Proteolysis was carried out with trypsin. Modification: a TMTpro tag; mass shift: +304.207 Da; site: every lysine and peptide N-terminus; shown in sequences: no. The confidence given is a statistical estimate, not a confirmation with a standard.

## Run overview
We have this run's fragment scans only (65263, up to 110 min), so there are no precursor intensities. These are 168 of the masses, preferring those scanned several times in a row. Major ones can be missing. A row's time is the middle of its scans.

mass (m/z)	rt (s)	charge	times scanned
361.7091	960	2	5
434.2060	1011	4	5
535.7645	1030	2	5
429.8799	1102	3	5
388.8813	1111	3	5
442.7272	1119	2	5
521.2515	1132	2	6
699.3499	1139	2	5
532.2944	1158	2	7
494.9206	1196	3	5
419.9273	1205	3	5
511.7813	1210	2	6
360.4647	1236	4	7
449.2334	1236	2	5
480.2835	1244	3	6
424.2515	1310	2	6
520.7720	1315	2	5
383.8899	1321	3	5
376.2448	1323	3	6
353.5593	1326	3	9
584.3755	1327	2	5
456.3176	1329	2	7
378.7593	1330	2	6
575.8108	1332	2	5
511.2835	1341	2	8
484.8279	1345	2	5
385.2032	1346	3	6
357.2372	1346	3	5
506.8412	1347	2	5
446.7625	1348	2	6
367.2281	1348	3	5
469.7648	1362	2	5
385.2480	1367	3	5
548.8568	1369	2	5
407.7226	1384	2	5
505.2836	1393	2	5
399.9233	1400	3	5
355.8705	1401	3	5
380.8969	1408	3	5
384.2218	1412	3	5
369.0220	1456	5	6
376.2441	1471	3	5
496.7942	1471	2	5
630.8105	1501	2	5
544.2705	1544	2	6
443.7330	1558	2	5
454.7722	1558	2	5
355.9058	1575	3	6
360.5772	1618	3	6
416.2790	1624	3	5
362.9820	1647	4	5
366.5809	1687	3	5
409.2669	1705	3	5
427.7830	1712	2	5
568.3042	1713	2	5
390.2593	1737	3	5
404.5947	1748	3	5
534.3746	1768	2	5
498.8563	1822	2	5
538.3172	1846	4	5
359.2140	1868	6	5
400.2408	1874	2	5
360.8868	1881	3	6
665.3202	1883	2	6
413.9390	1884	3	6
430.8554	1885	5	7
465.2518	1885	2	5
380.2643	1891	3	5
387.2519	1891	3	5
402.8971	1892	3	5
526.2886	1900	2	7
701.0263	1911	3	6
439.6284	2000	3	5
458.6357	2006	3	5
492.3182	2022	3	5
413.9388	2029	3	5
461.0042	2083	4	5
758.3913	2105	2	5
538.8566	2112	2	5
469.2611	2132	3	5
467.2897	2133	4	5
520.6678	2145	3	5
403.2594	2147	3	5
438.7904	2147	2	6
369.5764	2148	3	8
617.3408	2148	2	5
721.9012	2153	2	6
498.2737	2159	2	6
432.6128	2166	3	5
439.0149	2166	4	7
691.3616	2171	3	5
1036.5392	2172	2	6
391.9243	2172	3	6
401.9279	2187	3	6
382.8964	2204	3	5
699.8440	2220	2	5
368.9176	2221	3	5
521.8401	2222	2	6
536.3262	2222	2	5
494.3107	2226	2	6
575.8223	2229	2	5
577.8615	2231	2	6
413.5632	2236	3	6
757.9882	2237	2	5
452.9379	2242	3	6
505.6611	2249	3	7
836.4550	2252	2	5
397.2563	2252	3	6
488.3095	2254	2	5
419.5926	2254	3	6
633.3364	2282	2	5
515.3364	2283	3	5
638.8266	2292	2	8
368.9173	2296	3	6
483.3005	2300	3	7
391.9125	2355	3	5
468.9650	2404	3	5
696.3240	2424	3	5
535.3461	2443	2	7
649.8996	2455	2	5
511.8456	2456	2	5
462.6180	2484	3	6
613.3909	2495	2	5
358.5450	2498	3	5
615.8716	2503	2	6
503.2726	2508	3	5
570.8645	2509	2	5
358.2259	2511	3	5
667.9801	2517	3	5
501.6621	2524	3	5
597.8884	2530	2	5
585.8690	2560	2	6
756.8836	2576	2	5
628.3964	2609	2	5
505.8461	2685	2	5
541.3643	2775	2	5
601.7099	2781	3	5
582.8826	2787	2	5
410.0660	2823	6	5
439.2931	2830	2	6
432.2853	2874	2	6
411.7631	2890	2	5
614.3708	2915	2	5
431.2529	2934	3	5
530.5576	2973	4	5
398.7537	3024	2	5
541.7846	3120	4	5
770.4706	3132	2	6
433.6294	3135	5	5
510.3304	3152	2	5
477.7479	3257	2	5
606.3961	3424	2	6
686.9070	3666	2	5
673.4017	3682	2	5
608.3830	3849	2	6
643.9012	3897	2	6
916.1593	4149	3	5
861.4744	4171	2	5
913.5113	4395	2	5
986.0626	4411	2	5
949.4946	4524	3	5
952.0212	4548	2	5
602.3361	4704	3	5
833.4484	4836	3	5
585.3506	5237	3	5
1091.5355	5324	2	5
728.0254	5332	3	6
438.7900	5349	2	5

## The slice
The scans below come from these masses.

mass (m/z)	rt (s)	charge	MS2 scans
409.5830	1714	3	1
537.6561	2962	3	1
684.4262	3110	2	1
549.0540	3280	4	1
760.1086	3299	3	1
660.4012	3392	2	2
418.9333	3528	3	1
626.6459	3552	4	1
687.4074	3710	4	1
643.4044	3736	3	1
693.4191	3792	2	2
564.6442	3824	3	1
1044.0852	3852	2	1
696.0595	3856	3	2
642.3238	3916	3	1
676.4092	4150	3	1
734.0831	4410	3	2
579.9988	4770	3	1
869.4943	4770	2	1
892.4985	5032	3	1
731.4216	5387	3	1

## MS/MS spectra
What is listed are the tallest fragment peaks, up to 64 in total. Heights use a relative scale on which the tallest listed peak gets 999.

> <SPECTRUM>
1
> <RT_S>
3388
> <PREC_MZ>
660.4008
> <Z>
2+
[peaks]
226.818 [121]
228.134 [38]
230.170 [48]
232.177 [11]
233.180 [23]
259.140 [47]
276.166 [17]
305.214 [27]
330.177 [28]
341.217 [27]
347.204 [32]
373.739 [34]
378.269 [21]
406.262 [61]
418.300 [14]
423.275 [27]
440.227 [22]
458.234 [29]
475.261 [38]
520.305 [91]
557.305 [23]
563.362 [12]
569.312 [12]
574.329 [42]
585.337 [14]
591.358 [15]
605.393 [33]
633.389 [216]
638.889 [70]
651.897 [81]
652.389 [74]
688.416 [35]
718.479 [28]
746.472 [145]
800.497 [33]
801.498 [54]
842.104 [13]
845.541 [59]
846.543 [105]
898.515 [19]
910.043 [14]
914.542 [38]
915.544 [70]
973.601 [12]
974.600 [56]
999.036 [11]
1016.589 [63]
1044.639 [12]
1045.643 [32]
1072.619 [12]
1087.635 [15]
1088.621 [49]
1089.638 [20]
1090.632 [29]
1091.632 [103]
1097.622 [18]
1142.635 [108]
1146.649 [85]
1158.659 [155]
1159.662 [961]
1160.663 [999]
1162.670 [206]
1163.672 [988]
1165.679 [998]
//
Marked peaks: 276.166 -> y2 +TR, 347.204 -> y3 +A, 475.261 -> y4 +Q, 574.329 -> y5 +V, 800.497 -> y7 +LI, 914.542 -> y8 +N, 406.262 -> b1 +T, 520.305 -> b2 +N, 633.389 -> b3 +L, 746.472 -> b4 +I, 845.541 -> b5 +V, 973.601 -> b6 +Q, 1044.639 -> b7 +A, 259.140 -> y2-NH3, 330.177 -> y3-NH3, 458.234 -> y4-NH3, 557.305 -> y5-NH3, 378.269 -> a1, 605.393 -> a3, 718.479 -> a4, 305.214 -> cleaved tag
Best candidate: TNLIVQATR, 99%

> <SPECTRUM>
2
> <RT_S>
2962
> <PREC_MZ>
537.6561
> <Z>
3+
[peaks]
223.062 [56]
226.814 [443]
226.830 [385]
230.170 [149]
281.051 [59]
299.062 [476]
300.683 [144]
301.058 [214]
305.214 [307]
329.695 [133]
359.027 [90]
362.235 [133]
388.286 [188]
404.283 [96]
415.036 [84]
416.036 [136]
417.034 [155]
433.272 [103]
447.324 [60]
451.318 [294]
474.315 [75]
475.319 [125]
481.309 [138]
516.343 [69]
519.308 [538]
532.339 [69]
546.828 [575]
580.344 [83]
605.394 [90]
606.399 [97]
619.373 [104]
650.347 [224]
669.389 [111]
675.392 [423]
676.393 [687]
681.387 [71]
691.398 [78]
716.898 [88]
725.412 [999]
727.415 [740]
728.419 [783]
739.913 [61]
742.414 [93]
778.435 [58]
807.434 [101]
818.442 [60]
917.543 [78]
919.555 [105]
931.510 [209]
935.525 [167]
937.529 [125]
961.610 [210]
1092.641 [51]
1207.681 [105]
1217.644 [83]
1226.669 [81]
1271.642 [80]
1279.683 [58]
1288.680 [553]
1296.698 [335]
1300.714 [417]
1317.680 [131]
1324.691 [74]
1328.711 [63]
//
Marked peaks: 961.610 -> y6, 481.309 -> y6++, 1092.641 -> y7 +M, 546.828 -> y7++, 1207.681 -> y8 +D, 404.283 -> b1 +V, 519.308 -> b2 +D, 650.347 -> b3 +M, 818.442 -> b5 +PA, 669.389 -> b7++ +SK, 305.214 -> cleaved tag
Best candidate: VDMPASKVR, 99%

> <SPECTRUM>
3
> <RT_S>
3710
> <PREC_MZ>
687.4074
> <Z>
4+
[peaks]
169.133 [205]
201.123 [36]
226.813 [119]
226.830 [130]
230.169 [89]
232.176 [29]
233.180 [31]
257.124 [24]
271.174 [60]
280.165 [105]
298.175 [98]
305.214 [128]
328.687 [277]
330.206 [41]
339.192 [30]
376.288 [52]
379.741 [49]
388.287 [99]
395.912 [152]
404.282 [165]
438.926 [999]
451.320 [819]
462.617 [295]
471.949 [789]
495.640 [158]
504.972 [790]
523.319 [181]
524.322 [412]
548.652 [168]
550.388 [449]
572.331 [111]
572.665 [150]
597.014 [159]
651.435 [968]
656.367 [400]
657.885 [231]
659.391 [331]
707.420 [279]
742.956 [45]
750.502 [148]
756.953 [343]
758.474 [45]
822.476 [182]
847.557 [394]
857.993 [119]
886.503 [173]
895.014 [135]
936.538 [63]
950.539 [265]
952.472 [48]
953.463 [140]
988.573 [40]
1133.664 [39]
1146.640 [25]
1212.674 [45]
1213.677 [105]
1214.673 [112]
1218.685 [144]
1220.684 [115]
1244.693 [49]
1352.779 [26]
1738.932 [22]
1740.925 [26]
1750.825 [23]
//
Marked peaks: 451.320 -> y1 +K, 550.388 -> y2 +V, 651.435 -> y3 +T, 750.502 -> y4 +V, 847.557 -> y5 +P, 404.282 -> b1 +V, 271.174 -> b2++ +H, 656.367 -> b3 +D, 328.687 -> b3++, 395.912 -> b5+++ +PK, 657.885 -> b6++ +E, 438.926 -> b6+++, 707.420 -> b7++ +V, 471.949 -> b7+++, 756.953 -> b8++ +V, 504.972 -> b8+++, 822.476 -> b9++ +M, 548.652 -> b9+++, 857.993 -> b10++ +A, 572.331 -> b10+++, 886.503 -> b11++ +G, 950.539 -> b12++ +Q, 376.288 -> a1, 201.123 -> int VT, 257.124 -> int AGQ, 280.165 -> int PVT-H2O, 298.175 -> int PVT, 758.474 -> int PKEV, 305.214 -> cleaved tag, 572.665 -> b10+++ M+1
Best candidate: VHDPKEVVMAGQPVTVK, 99%

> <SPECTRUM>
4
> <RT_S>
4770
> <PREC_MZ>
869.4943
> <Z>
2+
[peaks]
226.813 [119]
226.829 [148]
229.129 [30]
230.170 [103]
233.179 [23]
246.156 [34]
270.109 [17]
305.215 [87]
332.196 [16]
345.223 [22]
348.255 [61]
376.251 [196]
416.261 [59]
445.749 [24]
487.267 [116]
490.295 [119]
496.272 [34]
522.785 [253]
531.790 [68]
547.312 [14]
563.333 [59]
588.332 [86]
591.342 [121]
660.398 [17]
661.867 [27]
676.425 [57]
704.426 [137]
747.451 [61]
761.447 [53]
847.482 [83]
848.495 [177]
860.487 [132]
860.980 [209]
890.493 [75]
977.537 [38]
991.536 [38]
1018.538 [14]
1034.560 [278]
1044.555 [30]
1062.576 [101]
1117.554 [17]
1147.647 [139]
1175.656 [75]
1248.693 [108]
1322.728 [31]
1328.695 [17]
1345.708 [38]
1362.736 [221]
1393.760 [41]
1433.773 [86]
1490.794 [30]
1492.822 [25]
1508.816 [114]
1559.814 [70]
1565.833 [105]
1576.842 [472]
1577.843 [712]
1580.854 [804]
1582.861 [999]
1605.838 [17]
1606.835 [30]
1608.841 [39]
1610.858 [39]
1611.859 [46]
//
Marked peaks: 246.156 -> y2 +AR, 345.223 -> y3 +V, 416.261 -> y4 +A, 563.333 -> y5 +F, 747.451 -> y7 +AL, 848.495 -> y8 +T, 977.537 -> y9 +E, 1034.560 -> y10 +G, 1147.647 -> y11 +L, 1248.693 -> y12 +T, 1362.736 -> y13 +N, 376.251 -> b1 +A, 490.295 -> b2 +N, 591.342 -> b3 +T, 704.426 -> b4 +L, 761.447 -> b5 +G, 890.493 -> b6 +E, 991.536 -> b7 +T, 1062.576 -> b8 +A, 1175.656 -> b9 +L, 1322.728 -> b10 +F, 1393.760 -> b11 +A, 1492.822 -> b12 +V, 229.129 -> y2-NH3, 1345.708 -> y13-NH3, 1044.555 -> b8-H2O, 348.255 -> a1, 676.425 -> a4, 860.487 -> parent-H2O++, 860.980 -> parent-NH3++, 332.196 -> int ALF, 305.215 -> cleaved tag
Best candidate: ANTLGETALFAVAR, 99%

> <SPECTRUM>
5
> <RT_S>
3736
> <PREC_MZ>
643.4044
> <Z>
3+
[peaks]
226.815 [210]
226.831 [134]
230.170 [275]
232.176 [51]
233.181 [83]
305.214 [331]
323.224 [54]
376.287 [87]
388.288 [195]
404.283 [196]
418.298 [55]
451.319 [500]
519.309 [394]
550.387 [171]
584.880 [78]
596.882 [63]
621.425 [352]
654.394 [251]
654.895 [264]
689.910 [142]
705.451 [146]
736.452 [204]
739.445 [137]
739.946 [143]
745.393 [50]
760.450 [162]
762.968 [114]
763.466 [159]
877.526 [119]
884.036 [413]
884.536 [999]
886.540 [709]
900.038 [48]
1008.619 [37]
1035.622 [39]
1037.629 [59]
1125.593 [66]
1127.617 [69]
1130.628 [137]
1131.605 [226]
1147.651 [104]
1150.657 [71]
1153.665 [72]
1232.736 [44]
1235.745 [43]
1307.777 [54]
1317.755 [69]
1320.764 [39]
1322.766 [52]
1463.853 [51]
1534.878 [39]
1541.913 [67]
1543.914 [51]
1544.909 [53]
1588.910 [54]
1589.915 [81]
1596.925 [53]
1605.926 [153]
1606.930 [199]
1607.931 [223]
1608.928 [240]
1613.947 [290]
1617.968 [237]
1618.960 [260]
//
Marked peaks: 451.319 -> y1 +K, 550.387 -> y2 +V, 621.425 -> y3 +A, 736.452 -> y4 +D, 584.880 -> y5++ +K, 705.451 -> y7++ +QL, 762.968 -> y8++ +D, 404.283 -> b1 +V, 519.309 -> b2 +D, 760.450 -> b4 +QL, 596.882 -> b5++ +K, 1307.777 -> b6 +D, 654.394 -> b6++, 689.910 -> b7++ +A, 739.445 -> b8++ +V, 376.287 -> a1, 305.214 -> cleaved tag, 654.895 -> b6++ M+1, 739.946 -> b8++ M+1, 763.466 -> y8++ M+1
Best candidate: VDQLKDAVK, 99%

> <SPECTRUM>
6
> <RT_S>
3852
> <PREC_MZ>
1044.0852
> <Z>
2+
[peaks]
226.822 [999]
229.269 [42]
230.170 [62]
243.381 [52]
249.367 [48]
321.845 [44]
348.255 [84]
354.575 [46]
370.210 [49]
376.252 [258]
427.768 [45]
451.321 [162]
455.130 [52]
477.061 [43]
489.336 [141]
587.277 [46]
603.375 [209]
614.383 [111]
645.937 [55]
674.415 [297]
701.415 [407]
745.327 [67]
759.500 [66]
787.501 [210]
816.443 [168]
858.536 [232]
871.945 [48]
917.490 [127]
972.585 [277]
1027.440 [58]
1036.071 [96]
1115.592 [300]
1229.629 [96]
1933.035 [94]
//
Marked peaks: 451.321 -> y1 +K, 614.383 -> y2 +Y, 701.415 -> y3 +S, 816.443 -> y4 +N(+0.98), 917.490 -> y5 +T, 1115.592 -> y7 +PT, 1229.629 -> y8 +N, 376.252 -> b1 +A, 489.336 -> b2 +I, 603.375 -> b3 +N, 674.415 -> b4 +A, 787.501 -> b5 +L, 858.536 -> b6 +A, 972.585 -> b7 +N, 348.255 -> a1, 759.500 -> a5, 370.210 -> int NALA
Best candidate: AINALANPTTN(+0.98)SYK, 99%

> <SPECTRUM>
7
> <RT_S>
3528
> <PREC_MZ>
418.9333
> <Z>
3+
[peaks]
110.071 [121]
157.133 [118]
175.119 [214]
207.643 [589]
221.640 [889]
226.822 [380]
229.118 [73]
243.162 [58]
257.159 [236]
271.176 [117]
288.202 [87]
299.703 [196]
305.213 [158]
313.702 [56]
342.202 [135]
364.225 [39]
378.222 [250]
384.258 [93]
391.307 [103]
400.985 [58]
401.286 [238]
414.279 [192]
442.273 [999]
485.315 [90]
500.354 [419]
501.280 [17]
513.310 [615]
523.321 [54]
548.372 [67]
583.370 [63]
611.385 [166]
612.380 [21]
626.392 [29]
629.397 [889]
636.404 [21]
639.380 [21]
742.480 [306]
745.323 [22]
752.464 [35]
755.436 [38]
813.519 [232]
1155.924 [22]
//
Marked peaks: 175.119 -> y1 +R, 288.202 -> y2 +I, 401.286 -> y3 +L, 500.354 -> y4 +V, 629.397 -> y5 +E, 742.480 -> y6 +I, 813.519 -> y7 +A, 442.273 -> b1 +H, 221.640 -> b1++, 513.310 -> b2 +A, 257.159 -> b2++, 626.392 -> b3 +I, 313.702 -> b3++, 755.436 -> b4 +E, 378.222 -> b4++, 271.176 -> y2-NH3, 384.258 -> y3-NH3, 611.385 -> y5-H2O, 414.279 -> a1, 485.315 -> a2, 229.118 -> int EV, 342.202 -> int IEV, 110.071 -> immonium H, 305.213 -> cleaved tag
Best candidate: HAIEVLIR, 99%

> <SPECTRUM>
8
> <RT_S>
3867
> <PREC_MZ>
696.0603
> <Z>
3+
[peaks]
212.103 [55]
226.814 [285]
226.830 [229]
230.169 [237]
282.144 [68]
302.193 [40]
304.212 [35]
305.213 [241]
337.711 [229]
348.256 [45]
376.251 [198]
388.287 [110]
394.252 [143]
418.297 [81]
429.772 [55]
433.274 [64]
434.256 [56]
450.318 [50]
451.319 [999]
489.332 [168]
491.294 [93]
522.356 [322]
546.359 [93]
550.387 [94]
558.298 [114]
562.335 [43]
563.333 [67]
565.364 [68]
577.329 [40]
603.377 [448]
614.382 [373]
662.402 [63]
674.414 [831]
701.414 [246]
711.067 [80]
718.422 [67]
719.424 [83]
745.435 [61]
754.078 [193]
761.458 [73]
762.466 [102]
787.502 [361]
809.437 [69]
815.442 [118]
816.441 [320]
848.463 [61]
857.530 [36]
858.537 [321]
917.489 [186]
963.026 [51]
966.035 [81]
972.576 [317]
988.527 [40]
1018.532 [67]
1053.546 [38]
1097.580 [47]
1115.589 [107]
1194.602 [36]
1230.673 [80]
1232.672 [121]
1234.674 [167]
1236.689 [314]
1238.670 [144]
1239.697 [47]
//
Against scan 6, this peptide measures about 1.00 Da lighter. The peaks in common include scan 6's b3, b4, b5, b6, b7, y1, y2 and y3.
Marked peaks: 451.319 -> y1 +K, 614.382 -> y2 +Y, 701.414 -> y3 +S, 376.251 -> b1 +A, 489.332 -> b2 +I, 603.377 -> b3 +N, 674.414 -> b4 +A, 787.502 -> b5 +L, 858.537 -> b6 +A, 972.576 -> b7 +N, 1097.580 -> y7-NH3, 348.256 -> a1, 212.103 -> int NP, 305.213 -> cleaved tag
Best candidate: AINALANPTTNSYK, 90%

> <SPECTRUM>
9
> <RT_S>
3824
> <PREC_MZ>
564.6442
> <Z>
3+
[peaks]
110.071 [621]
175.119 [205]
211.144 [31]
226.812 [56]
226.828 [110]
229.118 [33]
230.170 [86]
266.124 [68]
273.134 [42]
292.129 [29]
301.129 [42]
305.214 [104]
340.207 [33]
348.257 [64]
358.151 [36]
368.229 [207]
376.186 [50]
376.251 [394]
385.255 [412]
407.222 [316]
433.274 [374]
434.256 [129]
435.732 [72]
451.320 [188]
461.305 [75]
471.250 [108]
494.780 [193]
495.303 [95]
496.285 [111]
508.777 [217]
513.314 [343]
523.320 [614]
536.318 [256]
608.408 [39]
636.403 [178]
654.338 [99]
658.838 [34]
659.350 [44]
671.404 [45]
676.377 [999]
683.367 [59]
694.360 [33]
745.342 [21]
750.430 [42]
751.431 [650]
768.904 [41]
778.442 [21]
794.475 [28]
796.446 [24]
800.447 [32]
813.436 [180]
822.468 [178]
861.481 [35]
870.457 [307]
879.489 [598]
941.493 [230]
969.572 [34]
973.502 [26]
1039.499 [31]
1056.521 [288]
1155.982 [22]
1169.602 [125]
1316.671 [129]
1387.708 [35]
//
Marked peaks: 175.119 -> y1 +R, 385.255 -> y3 +PL, 513.314 -> y4 +Q, 676.377 -> y5 +Y, 813.436 -> y6 +H, 407.222 -> y6++, 870.457 -> y7 +G, 435.732 -> y7++, 941.493 -> y8 +A, 471.250 -> y8++, 1056.521 -> y9 +D, 1169.602 -> y10 +L, 1316.671 -> y11 +F, 658.838 -> y11++, 376.251 -> b1 +A, 523.320 -> b2 +F, 636.403 -> b3 +L, 751.431 -> b4 +D, 822.468 -> b5 +A, 879.489 -> b6 +G, 508.777 -> b7++ +H, 654.338 -> b9++ +YQ, 368.229 -> y3-NH3, 495.303 -> y4-H2O, 496.285 -> y4-NH3, 659.350 -> y5-NH3, 1039.499 -> y9-NH3, 861.481 -> b6-H2O, 348.257 -> a1, 608.408 -> a3, 794.475 -> a5, 211.144 -> int PL, 229.118 -> int LD, 266.124 -> int AGH, 273.134 -> int HY-CO, 292.129 -> int YQ, 301.129 -> int HY, 358.151 -> int GHY, 376.186 -> int FLD, 110.071 -> immonium H, 305.214 -> cleaved tag
Best candidate: AFLDAGHYQPLR, 99%

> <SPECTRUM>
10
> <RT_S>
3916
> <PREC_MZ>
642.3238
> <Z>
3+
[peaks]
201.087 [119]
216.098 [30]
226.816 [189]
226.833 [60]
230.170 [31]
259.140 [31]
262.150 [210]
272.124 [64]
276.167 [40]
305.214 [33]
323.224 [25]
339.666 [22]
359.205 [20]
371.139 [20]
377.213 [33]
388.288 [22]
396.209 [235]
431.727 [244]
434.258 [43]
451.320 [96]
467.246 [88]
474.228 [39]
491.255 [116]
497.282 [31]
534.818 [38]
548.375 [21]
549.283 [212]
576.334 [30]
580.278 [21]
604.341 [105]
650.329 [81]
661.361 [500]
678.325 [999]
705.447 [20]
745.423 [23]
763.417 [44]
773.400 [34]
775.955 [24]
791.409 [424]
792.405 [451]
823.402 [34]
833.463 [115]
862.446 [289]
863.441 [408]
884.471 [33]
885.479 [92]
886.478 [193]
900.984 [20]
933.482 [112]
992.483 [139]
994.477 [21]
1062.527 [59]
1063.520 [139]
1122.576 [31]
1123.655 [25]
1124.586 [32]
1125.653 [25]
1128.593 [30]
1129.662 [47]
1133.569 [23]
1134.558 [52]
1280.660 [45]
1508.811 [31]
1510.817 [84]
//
Marked peaks: 276.167 -> y2 +TR, 377.213 -> y3 +T, 491.255 -> y4 +N, 604.341 -> y5 +I, 661.361 -> y6 +G, 792.405 -> y7 +M, 863.441 -> y8 +A, 992.483 -> y9 +E, 1063.520 -> y10 +A, 1134.558 -> y11 +A, 434.258 -> b1 +E, 549.283 -> b2 +D, 678.325 -> b3 +E, 791.409 -> b4 +I, 862.446 -> b5 +A, 933.482 -> b6 +A, 1062.527 -> b7 +E, 1133.569 -> b8 +A, 259.140 -> y2-NH3, 359.205 -> y3-H2O, 474.228 -> y4-NH3, 773.400 -> b4-H2O, 650.329 -> a3, 763.417 -> a4, 201.087 -> int AE, 216.098 -> int NT, 272.124 -> int AAE, 305.214 -> cleaved tag
Best candidate: EDEIAAEAMGINTTR, 99%

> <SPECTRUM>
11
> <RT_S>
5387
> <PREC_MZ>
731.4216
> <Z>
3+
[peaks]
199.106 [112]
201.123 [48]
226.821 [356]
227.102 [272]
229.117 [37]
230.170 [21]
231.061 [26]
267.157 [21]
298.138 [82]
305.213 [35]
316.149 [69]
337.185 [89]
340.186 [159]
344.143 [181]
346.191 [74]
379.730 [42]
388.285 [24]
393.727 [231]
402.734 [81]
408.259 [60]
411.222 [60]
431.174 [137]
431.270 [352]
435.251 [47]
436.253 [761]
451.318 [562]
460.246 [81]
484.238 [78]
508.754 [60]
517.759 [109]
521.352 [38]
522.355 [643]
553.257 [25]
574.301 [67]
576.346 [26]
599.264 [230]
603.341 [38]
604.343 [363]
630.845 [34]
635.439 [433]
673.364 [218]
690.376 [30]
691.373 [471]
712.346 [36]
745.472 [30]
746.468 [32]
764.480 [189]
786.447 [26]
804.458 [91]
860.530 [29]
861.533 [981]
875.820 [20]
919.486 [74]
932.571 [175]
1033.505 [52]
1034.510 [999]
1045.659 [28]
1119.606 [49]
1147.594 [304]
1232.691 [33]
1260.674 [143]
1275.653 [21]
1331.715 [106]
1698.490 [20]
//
Marked peaks: 451.318 -> y1 +K, 522.355 -> y2 +A, 635.439 -> y3 +L, 764.480 -> y4 +E, 861.533 -> y5 +P, 431.270 -> y5++, 932.571 -> y6 +A, 1045.659 -> y7 +L, 436.253 -> b1 +M, 604.343 -> b3 +PA, 691.373 -> b4 +S, 804.458 -> b5 +L, 919.486 -> b6 +D, 1034.510 -> b7 +D, 1147.594 -> b8 +L, 1260.674 -> b9 +L, 1331.715 -> b10 +A, 746.468 -> y4-H2O, 673.364 -> b4-H2O, 786.447 -> b5-H2O, 408.259 -> a1, 576.346 -> a3, 1119.606 -> a8, 1232.691 -> a9, 199.106 -> int PE-CO, 201.123 -> int SL, 227.102 -> int PE, 229.117 -> int LD, 231.061 -> int DD, 298.138 -> int APE, 316.149 -> int SLD, 340.186 -> int PEL, 344.143 -> int LDD, 411.222 -> int LAPE, 431.174 -> int SLDD, 484.238 -> int PASLD, 599.264 -> int PASLDD, 305.213 -> cleaved tag
Best candidate: MPASLDDLLAPELAK, 99%

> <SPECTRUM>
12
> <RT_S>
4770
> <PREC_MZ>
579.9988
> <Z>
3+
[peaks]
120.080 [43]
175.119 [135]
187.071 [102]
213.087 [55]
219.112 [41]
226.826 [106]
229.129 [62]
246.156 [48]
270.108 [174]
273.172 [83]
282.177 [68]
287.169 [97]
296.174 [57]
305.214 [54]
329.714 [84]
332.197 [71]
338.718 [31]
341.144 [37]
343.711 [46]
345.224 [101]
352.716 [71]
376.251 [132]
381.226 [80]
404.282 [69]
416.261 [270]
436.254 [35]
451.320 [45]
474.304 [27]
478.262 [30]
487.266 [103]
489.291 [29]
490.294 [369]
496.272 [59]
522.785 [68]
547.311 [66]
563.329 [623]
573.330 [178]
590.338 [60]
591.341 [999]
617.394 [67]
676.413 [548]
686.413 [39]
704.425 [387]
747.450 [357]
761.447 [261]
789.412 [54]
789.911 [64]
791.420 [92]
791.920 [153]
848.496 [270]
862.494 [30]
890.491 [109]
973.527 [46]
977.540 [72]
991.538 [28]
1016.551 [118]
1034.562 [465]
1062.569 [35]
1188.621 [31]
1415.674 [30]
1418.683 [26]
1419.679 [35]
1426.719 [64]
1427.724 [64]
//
The same neutral mass as scan 4, at another charge and at about the same time. The peaks in common include scan 4's y2, y3, y4, y5, y7, y8, y9 and y10.
Marked peaks: 175.119 -> y1 +R, 246.156 -> y2 +A, 345.224 -> y3 +V, 416.261 -> y4 +A, 563.329 -> y5 +F, 676.413 -> y6 +L, 747.450 -> y7 +A, 848.496 -> y8 +T, 977.540 -> y9 +E, 1034.562 -> y10 +G, 376.251 -> b1 +A, 490.294 -> b2 +N, 591.341 -> b3 +T, 704.425 -> b4 +L, 761.447 -> b5 +G, 890.491 -> b6 +E, 991.538 -> b7 +T, 1062.569 -> b8 +A, 229.129 -> y2-NH3, 1016.551 -> y10-H2O, 573.330 -> b3-H2O, 686.413 -> b4-H2O, 973.527 -> b7-H2O, 862.494 -> a6, 187.071 -> int GE, 219.112 -> int FA, 332.197 -> int ALF, 120.080 -> immonium F, 305.214 -> cleaved tag
Best candidate: ANTLGETALFAVAR, 99%

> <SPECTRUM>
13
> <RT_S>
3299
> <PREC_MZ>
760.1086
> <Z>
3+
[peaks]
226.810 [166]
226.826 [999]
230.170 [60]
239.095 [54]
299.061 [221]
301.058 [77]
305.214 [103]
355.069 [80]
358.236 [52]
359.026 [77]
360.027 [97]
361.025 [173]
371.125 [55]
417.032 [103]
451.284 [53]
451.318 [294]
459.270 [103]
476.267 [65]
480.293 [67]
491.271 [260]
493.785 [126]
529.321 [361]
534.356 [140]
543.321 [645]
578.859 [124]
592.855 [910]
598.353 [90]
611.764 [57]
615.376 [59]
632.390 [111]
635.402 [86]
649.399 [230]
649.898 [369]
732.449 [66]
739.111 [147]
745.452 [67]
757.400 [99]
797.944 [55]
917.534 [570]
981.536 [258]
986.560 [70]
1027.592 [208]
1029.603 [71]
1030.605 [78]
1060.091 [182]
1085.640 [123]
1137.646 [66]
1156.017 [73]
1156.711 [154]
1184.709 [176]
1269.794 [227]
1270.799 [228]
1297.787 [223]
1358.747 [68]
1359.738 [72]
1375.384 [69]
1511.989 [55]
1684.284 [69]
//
Marked peaks: 451.318 -> y1 +K, 598.353 -> y2 +M(+15.99), 981.536 -> y6, 491.271 -> y6++, 986.560 -> b7, 493.785 -> b7++, 1085.640 -> b8 +V, 543.321 -> b8++, 1184.709 -> b9 +V, 592.855 -> b9++, 1297.787 -> b10 +I, 649.399 -> b10++, 534.356 -> y2-CH4SO, 917.534 -> y6-CH4SO, 459.270 -> y6-CH4SO++, 1156.711 -> a9, 1269.794 -> a10, 305.214 -> cleaved tag, 1270.799 -> a10 M+1
Best candidate: GRVPANSVVIPGTQM(+15.99)K, 90%

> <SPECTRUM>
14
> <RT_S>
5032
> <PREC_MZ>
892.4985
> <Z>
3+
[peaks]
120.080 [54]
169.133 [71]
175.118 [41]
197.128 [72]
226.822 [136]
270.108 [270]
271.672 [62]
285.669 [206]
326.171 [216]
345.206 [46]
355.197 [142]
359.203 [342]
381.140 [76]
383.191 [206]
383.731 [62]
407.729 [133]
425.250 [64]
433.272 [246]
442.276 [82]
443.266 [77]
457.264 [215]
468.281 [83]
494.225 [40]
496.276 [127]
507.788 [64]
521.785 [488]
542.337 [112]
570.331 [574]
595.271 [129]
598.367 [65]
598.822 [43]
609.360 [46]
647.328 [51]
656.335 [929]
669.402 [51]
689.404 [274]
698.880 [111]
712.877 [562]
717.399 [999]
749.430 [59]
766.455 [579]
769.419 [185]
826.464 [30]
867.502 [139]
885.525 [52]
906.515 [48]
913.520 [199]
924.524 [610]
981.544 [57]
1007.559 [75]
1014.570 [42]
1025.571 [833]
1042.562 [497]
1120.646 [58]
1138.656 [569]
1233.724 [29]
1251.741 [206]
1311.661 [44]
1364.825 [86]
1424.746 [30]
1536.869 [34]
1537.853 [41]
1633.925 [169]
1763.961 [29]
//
Marked peaks: 175.118 -> y1 +R, 442.276 -> y4 +GPI, 598.367 -> y6 +GV, 669.402 -> y7 +A, 766.455 -> y8 +P, 383.731 -> y8++, 867.502 -> y9 +T, 924.524 -> y10 +G, 1025.571 -> y11 +T, 1138.656 -> y12 +L, 1251.741 -> y13 +L, 1364.825 -> y14 +L, 1536.869 -> y16 +GD, 1633.925 -> y17 +P, 433.272 -> b1 +Q, 570.331 -> b2 +H, 285.669 -> b2++, 717.399 -> b3 +F, 359.203 -> b3++, 407.729 -> b4++ +P, 913.520 -> b5 +V, 457.264 -> b5++, 1042.562 -> b6 +E, 521.785 -> b6++, 598.822 -> b8++ +PG, 1311.661 -> b9 +D, 656.335 -> b9++, 1424.746 -> b10 +L, 712.877 -> b10++, 769.419 -> b11++ +L, 425.250 -> y4-NH3, 749.430 -> y8-NH3, 906.515 -> y10-H2O, 1007.559 -> y11-H2O, 1120.646 -> y12-H2O, 1233.724 -> y13-H2O, 647.328 -> b9-H2O++, 542.337 -> a2, 689.404 -> a3, 885.525 -> a5, 1014.570 -> a6, 169.133 -> int PV-CO, 197.128 -> int PV, 270.108 -> int PGD, 326.171 -> int PVE, 383.191 -> int VEPG, 496.276 -> int PGDLL, 595.271 -> int PVEPGD, 609.360 -> int PGDLLL, 120.080 -> immonium F
Best candidate: QHFPVEPGDLLLTGTPAGVGPIR, 99%

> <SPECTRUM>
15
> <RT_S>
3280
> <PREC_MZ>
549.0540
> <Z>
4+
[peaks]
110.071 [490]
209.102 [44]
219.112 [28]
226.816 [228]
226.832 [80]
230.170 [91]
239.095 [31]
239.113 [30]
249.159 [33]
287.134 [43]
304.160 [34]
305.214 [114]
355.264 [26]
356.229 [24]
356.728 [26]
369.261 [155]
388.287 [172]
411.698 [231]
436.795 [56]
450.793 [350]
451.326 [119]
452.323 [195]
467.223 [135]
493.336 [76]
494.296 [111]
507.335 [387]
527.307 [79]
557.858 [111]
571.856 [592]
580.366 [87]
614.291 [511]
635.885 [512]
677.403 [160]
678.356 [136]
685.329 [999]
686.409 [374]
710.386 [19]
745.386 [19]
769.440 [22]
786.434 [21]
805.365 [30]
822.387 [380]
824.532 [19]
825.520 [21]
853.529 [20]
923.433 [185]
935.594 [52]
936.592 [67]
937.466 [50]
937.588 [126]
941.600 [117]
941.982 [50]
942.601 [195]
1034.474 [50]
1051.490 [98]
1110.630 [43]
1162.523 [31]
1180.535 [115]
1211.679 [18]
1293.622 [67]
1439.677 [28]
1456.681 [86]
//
Marked peaks: 304.160 -> y2 +ER, 467.223 -> y3 +Y, 614.291 -> y4 +F, 685.329 -> y5 +A, 822.387 -> y6 +H, 411.698 -> y6++, 923.433 -> y7 +T, 1051.490 -> y8 +Q, 1180.535 -> y9 +E, 1293.622 -> y10 +L, 1456.681 -> y11 +Y, 369.261 -> b1++ +K, 450.793 -> b2++ +Y, 507.335 -> b3++ +L, 571.856 -> b4++ +E, 635.885 -> b5++ +Q, 686.409 -> b6++ +T, 527.307 -> b8+++ +HA, 287.134 -> y2-NH3, 805.365 -> y6-NH3, 1034.474 -> y8-NH3, 1162.523 -> y9-H2O, 677.403 -> b6-H2O++, 209.102 -> int HA, 219.112 -> int AF, 239.113 -> int TH, 110.071 -> immonium H, 305.214 -> cleaved tag
Best candidate: KYLEQTHAFYER, 99%

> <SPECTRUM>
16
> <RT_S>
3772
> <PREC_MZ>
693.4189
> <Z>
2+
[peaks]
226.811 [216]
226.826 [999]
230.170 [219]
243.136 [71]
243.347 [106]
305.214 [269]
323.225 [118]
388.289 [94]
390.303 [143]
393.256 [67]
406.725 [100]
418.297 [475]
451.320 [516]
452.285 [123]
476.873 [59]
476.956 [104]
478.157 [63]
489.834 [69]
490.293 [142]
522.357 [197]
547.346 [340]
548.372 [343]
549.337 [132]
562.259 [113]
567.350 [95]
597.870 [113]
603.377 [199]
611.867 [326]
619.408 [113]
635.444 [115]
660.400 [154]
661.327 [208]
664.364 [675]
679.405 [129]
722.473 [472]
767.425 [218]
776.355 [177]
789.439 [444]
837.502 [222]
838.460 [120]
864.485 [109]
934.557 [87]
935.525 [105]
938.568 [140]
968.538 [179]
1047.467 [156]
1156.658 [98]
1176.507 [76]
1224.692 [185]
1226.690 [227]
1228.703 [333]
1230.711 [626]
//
Marked peaks: 451.320 -> y1 +K, 522.357 -> y2 +A, 635.444 -> y3 +I, 722.473 -> y4 +S, 837.502 -> y5 +D, 968.538 -> y6 +M, 418.297 -> b1 +L, 549.337 -> b2 +M, 664.364 -> b3 +D, 864.485 -> b5 +SI, 935.525 -> b6 +A, 390.303 -> a1, 305.214 -> cleaved tag
Best candidate: LMDSIAK, 99%

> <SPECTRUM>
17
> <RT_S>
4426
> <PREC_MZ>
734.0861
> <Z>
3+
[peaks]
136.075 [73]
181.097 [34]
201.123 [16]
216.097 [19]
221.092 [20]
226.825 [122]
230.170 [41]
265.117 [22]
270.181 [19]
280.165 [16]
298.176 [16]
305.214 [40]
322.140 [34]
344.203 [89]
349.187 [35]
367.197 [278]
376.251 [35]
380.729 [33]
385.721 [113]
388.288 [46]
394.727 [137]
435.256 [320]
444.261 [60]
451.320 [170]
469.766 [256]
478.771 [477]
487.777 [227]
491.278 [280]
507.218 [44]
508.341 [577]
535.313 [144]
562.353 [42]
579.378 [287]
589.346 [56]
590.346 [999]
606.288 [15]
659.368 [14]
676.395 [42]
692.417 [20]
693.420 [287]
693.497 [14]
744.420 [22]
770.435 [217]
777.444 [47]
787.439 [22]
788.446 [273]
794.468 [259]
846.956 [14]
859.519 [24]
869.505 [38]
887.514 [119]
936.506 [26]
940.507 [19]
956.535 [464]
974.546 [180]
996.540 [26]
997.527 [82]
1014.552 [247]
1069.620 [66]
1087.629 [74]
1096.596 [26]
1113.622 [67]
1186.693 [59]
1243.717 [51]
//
Marked peaks: 451.320 -> y1 +K, 508.341 -> y2 +G, 579.378 -> y3 +A, 693.420 -> y4 +N, 794.468 -> y5 +T, 1014.552 -> y7 +GY, 1113.622 -> y8 +V, 376.251 -> b1 +A, 491.278 -> b2 +D, 590.346 -> b3 +V, 788.446 -> b5 +PT, 887.514 -> b6 +V, 974.546 -> b7 +S, 1087.629 -> b8 +L, 1186.693 -> b9 +V, 1243.717 -> b10 +G, 676.395 -> y4-NH3, 777.444 -> y5-NH3, 940.507 -> y6-NH3, 996.540 -> y7-H2O, 997.527 -> y7-NH3, 1096.596 -> y8-NH3, 770.435 -> b5-H2O, 869.505 -> b6-H2O, 956.535 -> b7-H2O, 1069.620 -> b8-H2O, 562.353 -> a3, 859.519 -> a6, 201.123 -> int TV, 216.097 -> int TN, 221.092 -> int GY, 265.117 -> int YT, 270.181 -> int LVG, 280.165 -> int VPT-H2O, 298.176 -> int VPT, 322.140 -> int GYT, 136.075 -> immonium Y, 305.214 -> cleaved tag
Best candidate: ADVPTVSLVGYTNAGK, 99%

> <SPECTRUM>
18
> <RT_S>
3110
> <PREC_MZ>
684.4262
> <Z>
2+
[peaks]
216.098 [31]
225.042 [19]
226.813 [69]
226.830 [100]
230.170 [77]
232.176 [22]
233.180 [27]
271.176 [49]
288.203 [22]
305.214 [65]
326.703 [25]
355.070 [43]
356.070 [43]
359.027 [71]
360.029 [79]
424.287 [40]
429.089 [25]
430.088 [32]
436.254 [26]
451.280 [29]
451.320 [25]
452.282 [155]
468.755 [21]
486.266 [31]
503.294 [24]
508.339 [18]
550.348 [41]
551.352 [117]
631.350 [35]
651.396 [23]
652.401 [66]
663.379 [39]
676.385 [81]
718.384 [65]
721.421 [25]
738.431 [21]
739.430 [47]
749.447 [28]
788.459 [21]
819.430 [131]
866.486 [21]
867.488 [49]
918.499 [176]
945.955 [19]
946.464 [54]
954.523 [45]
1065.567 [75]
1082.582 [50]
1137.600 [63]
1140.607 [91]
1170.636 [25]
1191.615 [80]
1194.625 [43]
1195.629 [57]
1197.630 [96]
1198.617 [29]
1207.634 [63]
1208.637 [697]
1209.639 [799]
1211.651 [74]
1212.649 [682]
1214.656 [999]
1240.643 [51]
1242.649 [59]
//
Marked peaks: none made
Best candidate: no confident match
Some peaks fit a peptide that may have been co-isolated: FVTSQSQLR, charge 2, m/z 685.39; its peaks: 288.203 -> y2, 503.294 -> y4, 551.352 -> b2, 631.350 -> y5, 652.401 -> b3, 718.384 -> y6, 739.430 -> b4, 819.430 -> y7, 867.488 -> b5, 918.499 -> y8, 954.523 -> b6, 1082.582 -> b7

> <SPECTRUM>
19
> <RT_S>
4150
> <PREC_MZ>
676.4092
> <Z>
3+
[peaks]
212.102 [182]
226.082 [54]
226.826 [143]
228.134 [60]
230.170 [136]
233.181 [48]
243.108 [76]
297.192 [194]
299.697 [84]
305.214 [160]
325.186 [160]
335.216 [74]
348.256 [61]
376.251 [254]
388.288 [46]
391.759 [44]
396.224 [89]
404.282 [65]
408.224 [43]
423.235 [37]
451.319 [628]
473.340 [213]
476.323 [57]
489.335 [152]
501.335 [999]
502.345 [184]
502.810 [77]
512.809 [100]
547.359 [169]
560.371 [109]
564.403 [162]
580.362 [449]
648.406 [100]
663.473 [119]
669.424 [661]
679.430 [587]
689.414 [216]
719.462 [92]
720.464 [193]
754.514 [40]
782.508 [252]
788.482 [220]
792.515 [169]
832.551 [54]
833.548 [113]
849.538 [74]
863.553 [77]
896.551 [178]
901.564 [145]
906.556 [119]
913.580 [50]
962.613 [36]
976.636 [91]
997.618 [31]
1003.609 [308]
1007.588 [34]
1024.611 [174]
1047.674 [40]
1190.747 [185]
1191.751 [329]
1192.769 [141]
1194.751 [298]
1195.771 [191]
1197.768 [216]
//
Marked peaks: 451.319 -> y1 +K, 580.362 -> y2 +E, 679.430 -> y3 +V, 792.515 -> y4 +I, 849.538 -> y5 +G, 906.556 -> y6 +G, 1003.609 -> y7 +P, 501.335 -> b2 +PV, 669.424 -> b4 +PA, 782.508 -> b5 +L, 896.551 -> b6 +N, 1024.611 -> b7 +Q, 1007.588 -> b7-NH3, 473.340 -> a2, 754.514 -> a5, 212.102 -> int PGG, 228.134 -> int LN, 243.108 -> int NQ, 325.186 -> int PGGI, 396.224 -> int PALN, 305.214 -> cleaved tag
Best candidate: PVPALNQPGGIVEK, 99%

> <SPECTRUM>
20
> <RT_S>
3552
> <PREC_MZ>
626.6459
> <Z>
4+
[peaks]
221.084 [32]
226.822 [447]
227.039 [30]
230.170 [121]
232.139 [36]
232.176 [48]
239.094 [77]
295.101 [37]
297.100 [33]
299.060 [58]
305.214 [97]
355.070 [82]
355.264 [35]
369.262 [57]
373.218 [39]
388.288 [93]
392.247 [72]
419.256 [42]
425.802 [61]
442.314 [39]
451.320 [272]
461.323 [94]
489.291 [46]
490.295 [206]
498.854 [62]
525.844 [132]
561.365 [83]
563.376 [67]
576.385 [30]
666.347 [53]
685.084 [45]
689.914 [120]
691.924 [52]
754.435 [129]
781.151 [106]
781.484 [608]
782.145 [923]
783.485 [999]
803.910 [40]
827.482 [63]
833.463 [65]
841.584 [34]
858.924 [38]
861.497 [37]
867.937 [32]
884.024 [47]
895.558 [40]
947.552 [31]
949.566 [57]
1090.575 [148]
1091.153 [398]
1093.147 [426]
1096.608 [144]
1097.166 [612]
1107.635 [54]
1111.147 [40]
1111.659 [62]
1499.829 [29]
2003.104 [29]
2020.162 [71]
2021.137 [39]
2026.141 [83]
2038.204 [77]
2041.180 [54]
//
Marked peaks: 451.320 -> y1 +K, 442.314 -> y2++ +K, 498.854 -> y3++ +L, 563.376 -> y4++ +E, 691.924 -> y6++ +QE, 827.482 -> y9++ +AEA, 884.024 -> y10++ +L, 369.262 -> b1++ +K, 425.802 -> b2++ +L, 461.323 -> b3++ +A, 525.844 -> b4++ +E, 561.365 -> b5++ +A, 689.914 -> b7++ +QE, 754.435 -> b8++ +E, 685.084 -> b10+++ +LK, 305.214 -> cleaved tag
Best candidate: KLAEAQEELKK, 99%

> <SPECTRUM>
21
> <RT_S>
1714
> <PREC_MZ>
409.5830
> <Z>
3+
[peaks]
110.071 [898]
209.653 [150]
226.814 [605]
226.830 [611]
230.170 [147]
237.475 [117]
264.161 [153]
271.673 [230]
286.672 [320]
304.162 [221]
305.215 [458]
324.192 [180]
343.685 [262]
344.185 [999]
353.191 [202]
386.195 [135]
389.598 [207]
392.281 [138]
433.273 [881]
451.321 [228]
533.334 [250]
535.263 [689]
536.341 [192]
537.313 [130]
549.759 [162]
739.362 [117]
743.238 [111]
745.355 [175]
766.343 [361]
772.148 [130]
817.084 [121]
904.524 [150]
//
Marked peaks: none made
Best candidate: no peptide assigned

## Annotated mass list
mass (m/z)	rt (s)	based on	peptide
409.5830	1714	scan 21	not assigned
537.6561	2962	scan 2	VDMPASKVR
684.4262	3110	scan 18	not assigned
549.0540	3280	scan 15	KYLEQTHAFYER
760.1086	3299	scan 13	GRVPANSVVIPGTQM(+15.99)K
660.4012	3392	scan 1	TNLIVQATR
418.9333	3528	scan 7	HAIEVLIR
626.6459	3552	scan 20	KLAEAQEELKK
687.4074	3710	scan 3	VHDPKEVVMAGQPVTVK
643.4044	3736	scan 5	VDQLKDAVK
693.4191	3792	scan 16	LMDSIAK
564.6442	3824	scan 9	AFLDAGHYQPLR
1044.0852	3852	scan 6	AINALANPTTN(+0.98)SYK
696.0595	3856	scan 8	AINALANPTTNSYK
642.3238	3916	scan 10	EDEIAAEAMGINTTR
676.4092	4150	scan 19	PVPALNQPGGIVEK
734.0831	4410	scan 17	ADVPTVSLVGYTNAGK
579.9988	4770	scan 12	ANTLGETALFAVAR
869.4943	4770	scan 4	ANTLGETALFAVAR
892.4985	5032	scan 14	QHFPVEPGDLLLTGTPAGVGPIR
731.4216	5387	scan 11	MPASLDDLLAPELAK